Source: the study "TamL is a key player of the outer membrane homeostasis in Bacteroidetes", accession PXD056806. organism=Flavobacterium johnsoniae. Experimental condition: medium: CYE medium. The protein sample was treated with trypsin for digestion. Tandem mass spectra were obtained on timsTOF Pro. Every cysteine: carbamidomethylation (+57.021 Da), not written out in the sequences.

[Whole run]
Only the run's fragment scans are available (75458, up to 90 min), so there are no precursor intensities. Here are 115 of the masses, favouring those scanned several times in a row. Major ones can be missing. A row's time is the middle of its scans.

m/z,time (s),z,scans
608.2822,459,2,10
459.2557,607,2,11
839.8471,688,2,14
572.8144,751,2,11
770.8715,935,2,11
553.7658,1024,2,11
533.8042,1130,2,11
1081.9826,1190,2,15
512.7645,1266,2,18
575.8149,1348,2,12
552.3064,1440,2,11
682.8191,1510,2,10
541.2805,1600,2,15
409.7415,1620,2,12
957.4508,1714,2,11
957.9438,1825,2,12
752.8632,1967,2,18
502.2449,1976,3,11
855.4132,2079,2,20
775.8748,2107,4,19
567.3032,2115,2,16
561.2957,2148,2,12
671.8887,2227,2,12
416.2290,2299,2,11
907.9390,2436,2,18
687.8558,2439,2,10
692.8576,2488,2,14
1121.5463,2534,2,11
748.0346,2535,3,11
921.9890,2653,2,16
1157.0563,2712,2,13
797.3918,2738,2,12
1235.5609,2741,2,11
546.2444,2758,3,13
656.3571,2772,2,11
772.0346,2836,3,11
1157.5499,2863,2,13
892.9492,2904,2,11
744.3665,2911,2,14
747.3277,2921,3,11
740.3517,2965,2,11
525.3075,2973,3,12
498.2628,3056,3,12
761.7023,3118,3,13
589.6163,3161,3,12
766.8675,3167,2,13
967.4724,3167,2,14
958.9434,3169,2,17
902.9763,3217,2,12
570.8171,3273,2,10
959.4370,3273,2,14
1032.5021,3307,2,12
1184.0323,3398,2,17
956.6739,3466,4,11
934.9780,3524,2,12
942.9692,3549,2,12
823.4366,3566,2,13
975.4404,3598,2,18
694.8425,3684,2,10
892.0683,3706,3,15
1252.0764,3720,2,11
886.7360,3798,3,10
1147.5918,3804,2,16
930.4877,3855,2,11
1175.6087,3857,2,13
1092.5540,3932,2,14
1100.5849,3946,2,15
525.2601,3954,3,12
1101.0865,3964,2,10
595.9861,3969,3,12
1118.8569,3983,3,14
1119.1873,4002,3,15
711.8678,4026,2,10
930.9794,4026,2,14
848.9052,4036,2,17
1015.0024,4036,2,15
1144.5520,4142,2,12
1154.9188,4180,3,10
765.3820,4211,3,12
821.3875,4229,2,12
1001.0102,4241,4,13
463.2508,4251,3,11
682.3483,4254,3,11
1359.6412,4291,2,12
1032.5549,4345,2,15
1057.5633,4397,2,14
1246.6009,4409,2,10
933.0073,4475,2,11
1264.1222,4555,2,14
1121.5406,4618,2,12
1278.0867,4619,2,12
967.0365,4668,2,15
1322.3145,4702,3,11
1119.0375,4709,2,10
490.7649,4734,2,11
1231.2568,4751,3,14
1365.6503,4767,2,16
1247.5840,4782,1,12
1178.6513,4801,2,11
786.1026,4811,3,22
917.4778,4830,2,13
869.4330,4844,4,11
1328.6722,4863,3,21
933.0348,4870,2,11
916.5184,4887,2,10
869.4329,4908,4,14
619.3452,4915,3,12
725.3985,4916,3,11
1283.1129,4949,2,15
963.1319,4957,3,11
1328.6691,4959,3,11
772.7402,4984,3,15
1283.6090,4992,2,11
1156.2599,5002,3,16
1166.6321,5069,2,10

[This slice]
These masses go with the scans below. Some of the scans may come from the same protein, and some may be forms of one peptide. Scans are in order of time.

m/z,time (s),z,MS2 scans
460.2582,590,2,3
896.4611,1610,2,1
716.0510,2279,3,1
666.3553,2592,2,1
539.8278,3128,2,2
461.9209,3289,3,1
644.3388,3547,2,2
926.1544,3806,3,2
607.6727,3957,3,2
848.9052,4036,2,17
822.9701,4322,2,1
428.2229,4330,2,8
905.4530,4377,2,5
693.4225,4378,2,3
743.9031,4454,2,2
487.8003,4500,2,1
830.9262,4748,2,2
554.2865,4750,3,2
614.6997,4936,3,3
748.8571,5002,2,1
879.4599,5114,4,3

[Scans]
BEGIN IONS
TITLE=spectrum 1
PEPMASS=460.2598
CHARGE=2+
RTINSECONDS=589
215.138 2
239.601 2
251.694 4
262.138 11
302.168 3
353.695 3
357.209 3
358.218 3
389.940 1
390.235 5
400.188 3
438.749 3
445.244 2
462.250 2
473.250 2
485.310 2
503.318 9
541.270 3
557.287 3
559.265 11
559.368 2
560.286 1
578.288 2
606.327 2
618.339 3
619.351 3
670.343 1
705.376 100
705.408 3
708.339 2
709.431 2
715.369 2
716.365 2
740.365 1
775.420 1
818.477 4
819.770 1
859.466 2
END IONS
Candidates:
1. TISDLKDK - 0.99
Peak assignments: 215.138 = b_2 | 262.138 = y_2 | 302.168 = b_3 | 357.209 = int. DLK | 390.235 = y_3 | 485.310 = y_4-18 | 503.318 = y_4 | 618.339 = y_5 | 705.376 = y_6 | 818.477 = y_7

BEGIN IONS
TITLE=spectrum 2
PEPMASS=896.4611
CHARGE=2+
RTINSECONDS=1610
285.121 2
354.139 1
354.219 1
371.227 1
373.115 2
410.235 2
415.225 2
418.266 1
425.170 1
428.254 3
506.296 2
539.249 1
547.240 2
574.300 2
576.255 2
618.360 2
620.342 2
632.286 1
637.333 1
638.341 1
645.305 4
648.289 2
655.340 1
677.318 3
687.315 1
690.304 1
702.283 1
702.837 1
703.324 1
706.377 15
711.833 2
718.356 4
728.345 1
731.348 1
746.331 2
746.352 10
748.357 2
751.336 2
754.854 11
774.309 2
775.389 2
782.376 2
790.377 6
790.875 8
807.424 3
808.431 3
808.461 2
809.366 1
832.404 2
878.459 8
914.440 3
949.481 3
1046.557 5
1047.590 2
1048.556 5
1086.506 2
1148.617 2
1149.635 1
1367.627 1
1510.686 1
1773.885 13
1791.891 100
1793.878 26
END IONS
Candidates:
1. LVASGGCTPAATSNSGTLK - 0.90
Peak assignments: 371.227 = b_4 | 410.235 = b_5-18 | 418.266 = y_4 | 428.254 = b_5 | 574.300 = y_12^2 | 645.305 = b_7 | 702.837 = y_15-17^2 | 706.377 = y_7 | 718.356 = a_8 | 728.345 = b_8-18 | 746.331 = y_16-17^2 | 746.352 = b_8 | 754.854 = y_16^2 | 790.377 = y_17^2 | 790.875 = y_17^2 13C | 807.424 = y_8 | 808.431 = y_8 13C | 878.459 = y_9 | 914.440 = b_10 | 949.481 = y_10 | 1046.557 = y_11 | 1086.506 = b_12 | 1791.891 = parent

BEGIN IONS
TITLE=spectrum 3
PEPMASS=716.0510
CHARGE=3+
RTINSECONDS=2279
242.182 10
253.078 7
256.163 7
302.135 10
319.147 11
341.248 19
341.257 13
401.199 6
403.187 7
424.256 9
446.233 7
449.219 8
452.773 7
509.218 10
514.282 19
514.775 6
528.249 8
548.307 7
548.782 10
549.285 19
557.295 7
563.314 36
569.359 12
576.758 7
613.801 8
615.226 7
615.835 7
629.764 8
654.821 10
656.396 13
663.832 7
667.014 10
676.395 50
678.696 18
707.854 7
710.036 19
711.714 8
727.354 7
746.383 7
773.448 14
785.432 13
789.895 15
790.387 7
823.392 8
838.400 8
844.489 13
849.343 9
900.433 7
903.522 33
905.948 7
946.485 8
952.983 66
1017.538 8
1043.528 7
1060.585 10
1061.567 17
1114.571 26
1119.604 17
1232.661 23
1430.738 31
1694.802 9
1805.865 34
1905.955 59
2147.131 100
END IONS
Candidates:
1. IKVLDSENQSEGGILSSNKK - 0.99
Peak assignments: 242.182 = b_2 | 341.257 = b_3 | 514.282 = b_9^2 | 548.782 = b_10-18^2 | 549.285 = b_10-17^2 | 563.314 = y_5 | 569.359 = b_5 | 613.801 = b_11-17^2 | 656.396 = b_6 | 676.395 = y_6 | 710.036 = parent-18^3 | 727.354 = b_14-17^2 | 785.432 = b_7 | 838.400 = y_16-17^2 | 903.522 = y_9 | 952.983 = y_18^2 | 1114.571 = b_10 | 1119.604 = y_11 | 1805.865 = y_17

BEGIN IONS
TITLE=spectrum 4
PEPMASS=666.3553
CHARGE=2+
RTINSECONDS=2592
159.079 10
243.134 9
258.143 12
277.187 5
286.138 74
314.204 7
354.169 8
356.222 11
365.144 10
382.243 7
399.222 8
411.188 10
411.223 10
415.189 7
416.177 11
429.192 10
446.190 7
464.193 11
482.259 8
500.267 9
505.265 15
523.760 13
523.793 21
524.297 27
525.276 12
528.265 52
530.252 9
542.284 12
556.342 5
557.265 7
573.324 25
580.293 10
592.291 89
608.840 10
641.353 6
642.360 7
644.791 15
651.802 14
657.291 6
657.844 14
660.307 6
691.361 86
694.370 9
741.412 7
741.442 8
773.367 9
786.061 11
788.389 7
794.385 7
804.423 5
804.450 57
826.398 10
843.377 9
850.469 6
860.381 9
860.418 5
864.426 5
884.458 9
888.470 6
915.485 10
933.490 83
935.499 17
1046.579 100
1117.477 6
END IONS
Candidates:
1. DAVIEIVSDDKK - 0.99
Peak assignments: 159.079 = a_2 | 243.134 = int. IE | 258.143 = a_3 | 286.138 = b_3 | 399.222 = b_4 | 446.190 = int. SDDK | 500.267 = a_5 | 505.265 = y_4 | 523.793 = y_9^2 | 524.297 = y_9^2 13C | 528.265 = b_5 | 573.324 = y_10^2 | 592.291 = y_5 | 608.840 = y_11^2 | 641.353 = b_6 | 657.844 = parent-17^2 | 691.361 = y_6 | 804.450 = y_7 | 915.485 = y_8-18 | 933.490 = y_8 | 1046.579 = y_9

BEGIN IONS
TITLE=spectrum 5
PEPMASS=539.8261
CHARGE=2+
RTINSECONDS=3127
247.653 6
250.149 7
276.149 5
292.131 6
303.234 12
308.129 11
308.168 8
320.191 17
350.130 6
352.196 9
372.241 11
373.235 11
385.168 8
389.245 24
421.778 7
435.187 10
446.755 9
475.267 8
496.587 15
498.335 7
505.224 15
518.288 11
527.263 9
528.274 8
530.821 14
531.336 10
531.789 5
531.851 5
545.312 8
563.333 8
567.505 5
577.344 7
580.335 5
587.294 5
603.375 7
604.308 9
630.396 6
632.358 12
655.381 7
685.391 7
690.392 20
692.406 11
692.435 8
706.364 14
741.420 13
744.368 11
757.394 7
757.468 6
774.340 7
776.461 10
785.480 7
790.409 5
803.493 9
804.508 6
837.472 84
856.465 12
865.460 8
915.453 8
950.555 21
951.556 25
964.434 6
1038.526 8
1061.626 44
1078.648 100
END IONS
Candidates:
1. KLFSTLLEK - 0.99
Peak assignments: 389.245 = y_3 | 530.821 = parent-18^2 | 577.344 = b_5 | 603.375 = y_5 | 690.392 = y_6 | 785.480 = b_7-18 | 803.493 = b_7 | 837.472 = y_7 | 950.555 = y_8 | 951.556 = y_8 13C | 1078.648 = parent

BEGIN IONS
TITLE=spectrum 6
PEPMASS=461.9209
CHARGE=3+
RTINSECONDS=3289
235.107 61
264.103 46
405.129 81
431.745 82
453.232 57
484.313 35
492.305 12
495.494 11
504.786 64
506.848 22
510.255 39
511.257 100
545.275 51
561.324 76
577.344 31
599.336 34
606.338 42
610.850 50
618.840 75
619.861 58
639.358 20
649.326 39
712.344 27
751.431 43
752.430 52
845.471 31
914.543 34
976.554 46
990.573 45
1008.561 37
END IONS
Candidates:
1. FDLEKLKEYAK - 0.99
Peak assignments: 235.107 = a_2 | 431.745 = y_7-17^2 | 504.786 = y_8^2 | 510.255 = y_4 | 561.324 = y_9^2 | 618.840 = y_10^2 | 751.431 = y_6 | 990.573 = y_8-18 | 1008.561 = y_8

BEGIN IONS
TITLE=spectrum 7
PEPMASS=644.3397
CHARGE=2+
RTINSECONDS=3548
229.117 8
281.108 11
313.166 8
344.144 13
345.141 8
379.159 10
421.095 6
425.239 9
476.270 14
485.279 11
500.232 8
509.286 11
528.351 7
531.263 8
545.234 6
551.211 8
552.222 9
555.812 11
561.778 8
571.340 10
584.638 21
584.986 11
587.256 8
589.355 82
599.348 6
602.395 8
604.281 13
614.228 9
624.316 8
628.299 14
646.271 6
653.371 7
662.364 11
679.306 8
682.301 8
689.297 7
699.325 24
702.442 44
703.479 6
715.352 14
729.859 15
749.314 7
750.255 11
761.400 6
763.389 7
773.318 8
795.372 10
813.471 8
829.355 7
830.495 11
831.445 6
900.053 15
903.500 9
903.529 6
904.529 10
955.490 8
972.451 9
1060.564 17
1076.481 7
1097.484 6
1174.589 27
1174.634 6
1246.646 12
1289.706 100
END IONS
Candidates:
1. IDDNQLIESIK - 0.99
Peak assignments: 229.117 = b_2 | 344.144 = b_3 | 476.270 = y_4 | 571.340 = y_5-18 | 589.355 = y_5 | 682.301 = b_6-17 | 699.325 = b_6 | 702.442 = y_6 | 813.471 = y_7-17 | 830.495 = y_7 | 1174.589 = y_10

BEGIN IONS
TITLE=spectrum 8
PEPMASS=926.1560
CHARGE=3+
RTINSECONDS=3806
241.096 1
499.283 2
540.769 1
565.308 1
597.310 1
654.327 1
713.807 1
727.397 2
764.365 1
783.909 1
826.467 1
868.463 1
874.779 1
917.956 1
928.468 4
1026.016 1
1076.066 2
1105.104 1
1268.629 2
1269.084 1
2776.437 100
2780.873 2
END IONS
Candidates:
1. LKEQEVVTDTINVGGIEINREEYK - 0.45
2. LKEQEVVTDTLNVGGIEINREEYK - 0.45
Peak assignments, taking the likeliest candidate: 499.283 = b_4 | 540.769 = y_8^2 | 597.310 = y_9^2 | 654.327 = y_11^2 | 727.397 = b_6 | 783.909 = b_15-17^2 | 826.467 = b_7 | 1105.104 = b_20^2 | 2776.437 = parent

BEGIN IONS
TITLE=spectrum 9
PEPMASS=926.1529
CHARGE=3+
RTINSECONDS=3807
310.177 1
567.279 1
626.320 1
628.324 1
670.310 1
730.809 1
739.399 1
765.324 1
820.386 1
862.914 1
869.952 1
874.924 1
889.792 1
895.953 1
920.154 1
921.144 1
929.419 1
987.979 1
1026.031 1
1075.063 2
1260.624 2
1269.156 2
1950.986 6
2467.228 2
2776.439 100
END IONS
Candidates:
1. LKEQEVVTDTINVGGIEINREEYK - 0.30
2. LKEQEVVTDTLNVGGIEINREEYK - 0.30
Peak assignments, taking the likeliest candidate: 310.177 = y_2 | 628.324 = b_5 | 820.386 = y_6-18 | 920.154 = parent-18^3 | 1075.063 = y_19^2 | 1950.986 = y_17 | 2776.439 = parent

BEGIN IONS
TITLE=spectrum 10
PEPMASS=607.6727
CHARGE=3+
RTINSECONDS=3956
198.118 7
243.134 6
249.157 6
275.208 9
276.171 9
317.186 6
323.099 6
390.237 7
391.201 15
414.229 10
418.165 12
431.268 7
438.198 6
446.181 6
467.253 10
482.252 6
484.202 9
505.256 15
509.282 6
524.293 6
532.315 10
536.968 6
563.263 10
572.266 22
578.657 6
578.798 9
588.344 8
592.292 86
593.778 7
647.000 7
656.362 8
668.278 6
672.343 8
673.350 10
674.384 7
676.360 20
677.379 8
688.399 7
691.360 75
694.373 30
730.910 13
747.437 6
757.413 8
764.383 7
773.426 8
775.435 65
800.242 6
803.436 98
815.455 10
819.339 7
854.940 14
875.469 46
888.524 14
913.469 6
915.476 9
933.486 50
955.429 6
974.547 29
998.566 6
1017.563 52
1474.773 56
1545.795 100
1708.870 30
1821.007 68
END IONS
Against scan 4, this peptide measures about 489.30 Da heavier. Shared peaks include that scan's y_4, y_5, y_6 and y_8. Shifted by that mass: that scan's b_3 to 775.435 (b_7 here), b_4 to 888.524 (b_8 here), b_5 to 1017.563 (b_9 here).
Candidates:
1. TIFKDAVIEIVSDDKK - 0.99
Peak assignments: 275.208 = y_2 | 390.237 = y_3 | 467.253 = y_8^2 | 505.256 = y_4 | 509.282 = b_9^2 | 592.292 = y_5 | 673.350 = y_6-18 | 676.360 = b_6 | 691.360 = y_6 | 747.437 = a_7 | 757.413 = b_7-18 | 775.435 = b_7 | 888.524 = b_8 | 915.476 = y_8-18 | 933.486 = y_8 | 1017.563 = b_9 | 1821.007 = parent

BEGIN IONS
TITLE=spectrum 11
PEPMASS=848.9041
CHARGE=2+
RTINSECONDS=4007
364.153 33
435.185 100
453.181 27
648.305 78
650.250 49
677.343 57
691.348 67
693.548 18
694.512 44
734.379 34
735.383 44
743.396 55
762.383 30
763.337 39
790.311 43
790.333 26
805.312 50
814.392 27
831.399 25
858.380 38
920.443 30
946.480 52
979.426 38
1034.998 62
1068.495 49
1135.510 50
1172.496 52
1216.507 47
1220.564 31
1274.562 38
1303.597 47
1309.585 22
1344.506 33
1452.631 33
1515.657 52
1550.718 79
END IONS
Candidates:
1. IQEM[Oxidation]TEKWEQMPK at M+3 - 0.25
2. IQEMTEKWEQM[Oxidation]PK at M+3 - 0.20
Peak assignments, taking the likeliest candidate: 946.480 = y_7 | 1452.631 = y_11

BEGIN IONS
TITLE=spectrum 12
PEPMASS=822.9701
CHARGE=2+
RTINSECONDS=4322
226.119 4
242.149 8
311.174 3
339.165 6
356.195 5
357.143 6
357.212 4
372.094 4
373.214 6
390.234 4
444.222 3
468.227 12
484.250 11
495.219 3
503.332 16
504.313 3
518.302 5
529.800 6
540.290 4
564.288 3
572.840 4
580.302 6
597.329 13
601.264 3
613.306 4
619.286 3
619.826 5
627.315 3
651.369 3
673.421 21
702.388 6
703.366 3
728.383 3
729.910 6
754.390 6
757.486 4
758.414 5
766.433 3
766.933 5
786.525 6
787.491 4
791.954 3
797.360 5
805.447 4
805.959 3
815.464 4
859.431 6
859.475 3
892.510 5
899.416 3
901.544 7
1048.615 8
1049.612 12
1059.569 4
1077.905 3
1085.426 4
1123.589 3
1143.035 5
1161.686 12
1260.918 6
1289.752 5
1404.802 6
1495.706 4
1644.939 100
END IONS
Candidates:
1. IQNQLFDLGIIDKK - 0.99
Peak assignments: 242.149 = b_2 | 339.165 = b_3-17 | 356.195 = b_3 | 357.212 = int. IDK | 373.214 = y_3-17 | 390.234 = y_3 | 484.250 = b_4 | 572.840 = y_10-17^2 | 580.302 = b_5-17 | 597.329 = b_5 | 673.421 = y_6 | 702.388 = y_12^2 | 766.433 = y_13^2 | 766.933 = y_13^2 13C | 859.431 = b_7 | 901.544 = y_8 | 1048.615 = y_9 | 1161.686 = y_10 | 1289.752 = y_11 | 1644.939 = parent

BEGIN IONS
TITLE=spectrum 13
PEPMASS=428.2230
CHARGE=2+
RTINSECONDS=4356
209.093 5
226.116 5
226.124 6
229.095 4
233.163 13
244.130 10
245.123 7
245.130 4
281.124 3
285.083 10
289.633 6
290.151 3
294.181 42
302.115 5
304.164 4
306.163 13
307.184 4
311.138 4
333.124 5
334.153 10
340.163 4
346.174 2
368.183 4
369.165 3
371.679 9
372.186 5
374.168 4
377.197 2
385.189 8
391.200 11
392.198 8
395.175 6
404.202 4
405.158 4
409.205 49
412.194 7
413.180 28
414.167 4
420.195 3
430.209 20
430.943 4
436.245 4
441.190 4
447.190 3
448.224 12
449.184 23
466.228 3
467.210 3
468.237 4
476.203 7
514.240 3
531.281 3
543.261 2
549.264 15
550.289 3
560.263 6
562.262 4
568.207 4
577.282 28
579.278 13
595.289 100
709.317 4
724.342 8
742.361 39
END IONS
Candidates: none found

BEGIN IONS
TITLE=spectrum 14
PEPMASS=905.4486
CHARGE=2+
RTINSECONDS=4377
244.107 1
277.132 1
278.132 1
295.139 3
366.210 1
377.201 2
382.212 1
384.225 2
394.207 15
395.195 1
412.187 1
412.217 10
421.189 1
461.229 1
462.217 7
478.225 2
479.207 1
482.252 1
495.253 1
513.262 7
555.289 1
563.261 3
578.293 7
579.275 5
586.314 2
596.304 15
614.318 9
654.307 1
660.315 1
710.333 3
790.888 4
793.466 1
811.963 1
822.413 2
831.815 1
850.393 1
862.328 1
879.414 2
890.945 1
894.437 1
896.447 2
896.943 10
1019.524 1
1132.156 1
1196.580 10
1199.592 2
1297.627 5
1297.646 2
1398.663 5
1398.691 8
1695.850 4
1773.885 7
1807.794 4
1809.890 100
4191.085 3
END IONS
Candidates: no peptide assigned

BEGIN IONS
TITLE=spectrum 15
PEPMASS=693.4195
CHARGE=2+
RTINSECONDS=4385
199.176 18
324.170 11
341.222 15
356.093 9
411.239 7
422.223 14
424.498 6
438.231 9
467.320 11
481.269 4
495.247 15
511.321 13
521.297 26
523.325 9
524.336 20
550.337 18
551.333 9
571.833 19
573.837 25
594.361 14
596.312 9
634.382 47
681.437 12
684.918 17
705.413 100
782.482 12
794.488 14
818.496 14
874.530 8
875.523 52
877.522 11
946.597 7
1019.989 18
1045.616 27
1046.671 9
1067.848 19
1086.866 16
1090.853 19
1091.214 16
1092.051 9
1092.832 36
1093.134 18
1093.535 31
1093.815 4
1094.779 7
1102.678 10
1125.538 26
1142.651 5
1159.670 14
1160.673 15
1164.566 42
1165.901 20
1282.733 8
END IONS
Candidates:
1. ILNGLGIAIVSTSK - 0.99
Peak assignments: 341.222 = b_3 | 422.223 = y_4 | 511.321 = b_5 | 521.297 = y_5 | 523.325 = y_11^2 | 550.337 = b_6-18 | 571.833 = y_12-17^2 | 634.382 = y_6 | 681.437 = b_7 | 684.918 = parent-17^2 | 705.413 = y_7 | 818.496 = y_8 | 875.523 = y_9 | 946.597 = b_10-18 | 1045.616 = y_11 | 1142.651 = y_12-17 | 1159.670 = y_12 | 1160.673 = y_12 13C

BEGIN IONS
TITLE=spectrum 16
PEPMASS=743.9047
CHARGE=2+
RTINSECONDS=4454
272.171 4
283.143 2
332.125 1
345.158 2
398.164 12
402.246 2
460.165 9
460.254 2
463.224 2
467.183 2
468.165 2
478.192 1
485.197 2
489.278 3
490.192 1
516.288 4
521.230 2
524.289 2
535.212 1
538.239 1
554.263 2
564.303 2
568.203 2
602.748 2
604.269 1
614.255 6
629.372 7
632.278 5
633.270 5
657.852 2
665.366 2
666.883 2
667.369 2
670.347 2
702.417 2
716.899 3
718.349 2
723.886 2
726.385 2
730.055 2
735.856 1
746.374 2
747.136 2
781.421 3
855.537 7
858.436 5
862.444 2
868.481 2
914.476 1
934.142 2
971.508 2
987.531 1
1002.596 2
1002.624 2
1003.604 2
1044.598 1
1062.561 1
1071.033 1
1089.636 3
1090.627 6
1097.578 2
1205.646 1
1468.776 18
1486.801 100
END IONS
Candidates: no reliable match

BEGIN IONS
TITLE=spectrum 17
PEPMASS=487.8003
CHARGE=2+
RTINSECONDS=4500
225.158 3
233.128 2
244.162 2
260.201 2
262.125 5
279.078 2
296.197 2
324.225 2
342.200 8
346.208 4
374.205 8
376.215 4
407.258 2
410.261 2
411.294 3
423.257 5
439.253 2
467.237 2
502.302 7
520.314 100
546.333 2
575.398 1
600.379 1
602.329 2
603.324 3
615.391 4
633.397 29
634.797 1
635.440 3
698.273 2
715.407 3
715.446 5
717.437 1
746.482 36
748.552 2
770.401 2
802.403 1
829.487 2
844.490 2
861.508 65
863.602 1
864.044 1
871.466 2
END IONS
Candidates:
1. IDLLPYLK - 0.99
Peak assignments: 260.201 = y_2 | 342.200 = b_3 | 374.205 = int. LPY | 423.257 = y_3 | 439.253 = int. DLLP | 502.302 = y_4-18 | 520.314 = y_4 | 633.397 = y_5 | 715.407 = b_6 | 746.482 = y_6 | 844.490 = y_7-17 | 861.508 = y_7

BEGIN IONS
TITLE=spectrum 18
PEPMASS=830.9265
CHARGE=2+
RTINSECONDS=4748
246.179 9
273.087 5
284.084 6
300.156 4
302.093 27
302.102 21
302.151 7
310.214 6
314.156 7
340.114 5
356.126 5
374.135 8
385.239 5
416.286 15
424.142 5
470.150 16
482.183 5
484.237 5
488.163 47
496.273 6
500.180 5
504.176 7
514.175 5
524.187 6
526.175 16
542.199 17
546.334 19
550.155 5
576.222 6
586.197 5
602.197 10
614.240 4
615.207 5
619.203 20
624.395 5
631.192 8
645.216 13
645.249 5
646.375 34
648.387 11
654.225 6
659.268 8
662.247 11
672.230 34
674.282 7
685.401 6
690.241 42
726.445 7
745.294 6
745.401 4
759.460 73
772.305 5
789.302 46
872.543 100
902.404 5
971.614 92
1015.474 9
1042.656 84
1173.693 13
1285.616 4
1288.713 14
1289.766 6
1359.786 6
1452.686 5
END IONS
Candidates:
1. DGEADMAVILTEGIVK - 0.99
Peak assignments: 246.179 = y_2 | 284.084 = b_3-18 | 300.156 = int. EGI | 302.102 = b_3 | 302.151 = int. MAV | 416.286 = y_4 | 470.150 = b_5-18 | 488.163 = b_5 | 619.203 = b_6 | 646.375 = y_6 | 662.247 = a_7 | 672.230 = b_7-18 | 690.241 = b_7 | 759.460 = y_7 | 789.302 = b_8 | 872.543 = y_8 | 902.404 = b_9 | 971.614 = y_9 | 1015.474 = b_10 | 1042.656 = y_10 | 1173.693 = y_11 | 1288.713 = y_12

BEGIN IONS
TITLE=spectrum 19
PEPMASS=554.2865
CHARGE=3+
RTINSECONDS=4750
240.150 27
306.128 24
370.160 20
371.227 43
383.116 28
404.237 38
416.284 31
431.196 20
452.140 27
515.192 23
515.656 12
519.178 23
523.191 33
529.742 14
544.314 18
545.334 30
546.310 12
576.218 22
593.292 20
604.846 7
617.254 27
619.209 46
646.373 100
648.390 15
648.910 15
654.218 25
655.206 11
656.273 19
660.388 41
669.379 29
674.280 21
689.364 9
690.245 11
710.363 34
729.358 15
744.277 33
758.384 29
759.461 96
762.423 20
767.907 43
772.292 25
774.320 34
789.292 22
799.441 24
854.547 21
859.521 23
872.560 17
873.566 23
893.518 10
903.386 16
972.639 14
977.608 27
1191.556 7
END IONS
The same neutral mass as scan 18, at another charge and at about the same time. Shared peaks include scan 18's b_6, b_7, y_4, y_6, y_7 and y_8.
Candidates:
1. DGEADMAVILTEGIVK - 0.90
Peak assignments: 371.227 = y_7-18^2 | 416.284 = y_4 | 545.334 = y_5 | 619.209 = b_6 | 646.373 = y_6 | 690.245 = b_7 | 759.461 = y_7 | 854.547 = y_8-18 | 872.560 = y_8

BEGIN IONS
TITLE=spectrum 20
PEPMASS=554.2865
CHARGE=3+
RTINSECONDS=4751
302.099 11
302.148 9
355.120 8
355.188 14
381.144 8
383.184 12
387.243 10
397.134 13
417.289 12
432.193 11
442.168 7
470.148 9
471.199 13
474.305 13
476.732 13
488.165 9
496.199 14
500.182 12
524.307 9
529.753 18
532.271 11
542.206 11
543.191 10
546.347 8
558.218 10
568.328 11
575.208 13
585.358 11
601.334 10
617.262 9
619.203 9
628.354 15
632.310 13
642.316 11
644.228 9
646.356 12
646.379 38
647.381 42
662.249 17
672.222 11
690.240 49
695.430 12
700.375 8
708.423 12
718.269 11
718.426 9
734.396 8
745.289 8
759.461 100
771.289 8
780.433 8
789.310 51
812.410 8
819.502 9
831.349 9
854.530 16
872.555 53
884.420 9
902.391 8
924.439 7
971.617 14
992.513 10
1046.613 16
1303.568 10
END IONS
The same precursor as scan 19 and at about the same time. The peaks in common include that scan's b_6, b_7, y_6, y_7 and y_8.
Candidates:
1. DGEADMAVILTEGIVK - 0.90
Peak assignments: 302.099 = b_3 | 470.148 = b_5-18 | 488.165 = b_5 | 619.203 = b_6 | 646.379 = y_6 | 662.249 = a_7 | 690.240 = b_7 | 759.461 = y_7 | 789.310 = b_8 | 854.530 = y_8-18 | 872.555 = y_8 | 902.391 = b_9 | 971.617 = y_9

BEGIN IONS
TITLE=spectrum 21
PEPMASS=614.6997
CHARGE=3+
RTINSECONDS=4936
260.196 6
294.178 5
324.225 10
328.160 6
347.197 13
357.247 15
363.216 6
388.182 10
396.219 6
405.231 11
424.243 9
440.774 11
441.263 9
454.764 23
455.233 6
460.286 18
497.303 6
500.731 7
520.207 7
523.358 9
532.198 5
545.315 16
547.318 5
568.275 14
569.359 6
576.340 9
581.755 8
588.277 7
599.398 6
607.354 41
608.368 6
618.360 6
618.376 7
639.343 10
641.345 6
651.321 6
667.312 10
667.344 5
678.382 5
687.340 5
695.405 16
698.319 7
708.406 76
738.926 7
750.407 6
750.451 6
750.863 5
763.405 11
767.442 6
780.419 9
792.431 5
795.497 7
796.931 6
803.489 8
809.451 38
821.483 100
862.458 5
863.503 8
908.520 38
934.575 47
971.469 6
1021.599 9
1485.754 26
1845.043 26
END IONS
Candidates:
1. KIPELNNVIITFLTAR - 0.99
Peak assignments: 328.160 = int. NNV | 347.197 = y_3 | 396.219 = b_7-18^2 | 405.231 = b_7^2 | 454.764 = b_8^2 | 460.286 = y_4 | 568.275 = int. PELNN | 607.354 = y_5 | 618.376 = b_11^2 | 667.344 = int. PELNNV | 678.382 = b_6-17 | 695.405 = b_6 | 708.406 = y_6 | 792.431 = b_7-17 | 803.489 = y_7-18 | 809.451 = b_7 | 821.483 = y_7 | 908.520 = b_8 | 934.575 = y_8 | 1021.599 = b_9

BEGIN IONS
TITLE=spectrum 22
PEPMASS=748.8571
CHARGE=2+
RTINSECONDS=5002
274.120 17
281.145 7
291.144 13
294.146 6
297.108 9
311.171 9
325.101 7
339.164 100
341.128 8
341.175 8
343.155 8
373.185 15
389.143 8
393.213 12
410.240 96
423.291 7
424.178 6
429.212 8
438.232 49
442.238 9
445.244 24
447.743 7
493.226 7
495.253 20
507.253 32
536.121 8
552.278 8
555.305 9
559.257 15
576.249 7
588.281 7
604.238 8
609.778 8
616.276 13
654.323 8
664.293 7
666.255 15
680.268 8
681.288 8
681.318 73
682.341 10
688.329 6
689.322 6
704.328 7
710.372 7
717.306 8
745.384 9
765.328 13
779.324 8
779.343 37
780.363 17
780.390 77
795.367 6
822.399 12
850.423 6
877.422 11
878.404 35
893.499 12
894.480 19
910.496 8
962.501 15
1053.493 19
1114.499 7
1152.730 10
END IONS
Candidates:
1. [Gln->pyro-Glu]-QLNVGGEVICYVY - 0.99
Peak assignments: 281.145 = y_2 | 311.171 = a_3 | 339.164 = b_3 | 410.240 = a_4 | 438.232 = b_4 | 495.253 = b_5 | 552.278 = b_6 | 604.238 = y_4 | 664.293 = b_7-17 | 681.318 = b_7 | 780.390 = b_8 | 1053.493 = b_10

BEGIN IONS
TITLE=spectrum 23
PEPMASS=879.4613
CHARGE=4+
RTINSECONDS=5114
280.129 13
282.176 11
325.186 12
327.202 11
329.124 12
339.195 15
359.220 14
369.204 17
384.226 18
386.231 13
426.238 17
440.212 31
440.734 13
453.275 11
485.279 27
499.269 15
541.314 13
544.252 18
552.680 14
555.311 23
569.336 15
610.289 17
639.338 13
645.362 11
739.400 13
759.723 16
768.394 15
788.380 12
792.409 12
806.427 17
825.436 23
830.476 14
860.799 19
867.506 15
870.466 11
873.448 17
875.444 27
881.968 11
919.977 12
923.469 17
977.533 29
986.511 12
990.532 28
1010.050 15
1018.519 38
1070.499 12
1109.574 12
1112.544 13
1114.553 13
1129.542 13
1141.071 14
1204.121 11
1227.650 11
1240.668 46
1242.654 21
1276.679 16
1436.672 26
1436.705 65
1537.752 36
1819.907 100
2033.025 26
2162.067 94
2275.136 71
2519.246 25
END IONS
Candidates:
1. ELKPVQDSVLMIENVGNLVCPAMFDLGELKR - 0.90
Peak assignments: 325.186 = int. PVQ | 327.202 = int. NLV | 329.124 = int. CPA | 384.226 = int. VGNL | 440.212 = int. PVQD | 555.311 = b_10^2 | 768.394 = y_13^2 | 830.476 = y_7 | 873.448 = y_23^3 | 881.968 = y_15^2 | 977.533 = y_8 | 990.532 = b_18^2 | 1204.121 = b_22^2 | 1240.668 = b_11 | 1276.679 = y_11 | 1436.705 = y_12 | 1819.907 = y_16 | 2033.025 = y_18 | 2162.067 = y_19 | 2275.136 = y_20 | 2519.246 = y_22

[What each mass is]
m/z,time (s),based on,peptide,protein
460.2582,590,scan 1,TISDLKDK,Hydrogenase accessory protein HypB (A5FD02)
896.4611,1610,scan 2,LVASGGCTPAATSNSGTLK,PKD domain containing protein (A5FCL5)
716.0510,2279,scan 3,IKVLDSENQSEGGILSSNKK,DUF3857 domain-containing protein (A5FJM6)
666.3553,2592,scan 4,DAVIEIVSDDKK,DUF3857 domain-containing protein (A5FJM6)
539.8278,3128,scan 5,KLFSTLLEK,Predicted oxidoreductase (A0A1M5S2R3)
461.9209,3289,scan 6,FDLEKLKEYAK,Hydrogenase accessory protein HypB (A5FD02)
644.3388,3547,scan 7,IDDNQLIESIK,DUF3857 domain-containing protein (A5FJM6)
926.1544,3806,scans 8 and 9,LKEQEVVTDTINVGGIEINREEYK (I or L uncertain),Phosphate regulon transcriptional regulatory protein PhoB (A0A1M5TCE9)
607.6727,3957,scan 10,TIFKDAVIEIVSDDKK,DUF3857 domain-containing protein (A5FJM6)
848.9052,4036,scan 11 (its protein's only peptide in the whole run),IQEM[Oxidation]TEKWEQMPK at M+3 (only a guess),"Pyridoxal phosphate homeostasis protein (A0A1M5MDT1), if the peptide is right (rests on one peptide)"
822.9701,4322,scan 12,IQNQLFDLGIIDKK,"ABC-type nitrate/sulfonate/bicarbonate transport system, substrate-binding protein (A0A1M6TME9)"
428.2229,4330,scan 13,unassigned,-
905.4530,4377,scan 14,unassigned,-
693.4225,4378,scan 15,ILNGLGIAIVSTSK,rpsH
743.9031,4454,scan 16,unassigned,-
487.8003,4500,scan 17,IDLLPYLK,Hydrogenase accessory protein HypB (A5FD02)
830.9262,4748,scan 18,DGEADMAVILTEGIVK,"ABC-type nitrate/sulfonate/bicarbonate transport system, substrate-binding protein (A0A1M6TME9)"
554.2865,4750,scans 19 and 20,DGEADMAVILTEGIVK,"ABC-type nitrate/sulfonate/bicarbonate transport system, substrate-binding protein (A0A1M6TME9)"
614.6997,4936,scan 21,KIPELNNVIITFLTAR,Phosphate regulon transcriptional regulatory protein PhoB (A0A1M5TCE9)
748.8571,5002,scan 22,[Gln->pyro-Glu]-QLNVGGEVICYVY,rpsH
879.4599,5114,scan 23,ELKPVQDSVLMIENVGNLVCPAMFDLGELKR,Hydrogenase accessory protein HypB (A5FD02)

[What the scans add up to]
- Scans 1, 6, 17 and 23: 4 peptides of Hydrogenase accessory protein HypB (Fjoh_3904, A5FD02). These scans cover residues 118-125, 173-203 and 234-252 of its 284 residues.
- Scans 3, 4, 7 and 10: 4 peptides of DUF3857 domain-containing protein (Fjoh_1568, A5FJM6). These scans cover residues 22-32, 116-135 and 502-517 of its 673 residues.
- Scans 8 and 21: 2 peptides of Phosphate regulon transcriptional regulatory protein PhoB (SAMN05444388_11166, A0A1M5TCE9). These scans cover residues 76-91 and 129-152 of its 230 residues. Scan 9 may belong here too.
- Scans 12, 18, 19 and 20: 2 peptides of ABC-type nitrate/sulfonate/bicarbonate transport system, substrate-binding protein (SAMN05444388_110151, A0A1M6TME9). These scans cover residues 51-66 and 260-273 of its 283 residues.
- Scans 15 and 22: 2 peptides of Small ribosomal subunit protein uS8 (rpsH, A5FN07). These scans cover residues 97-110 and 120-132 of its 132 residues.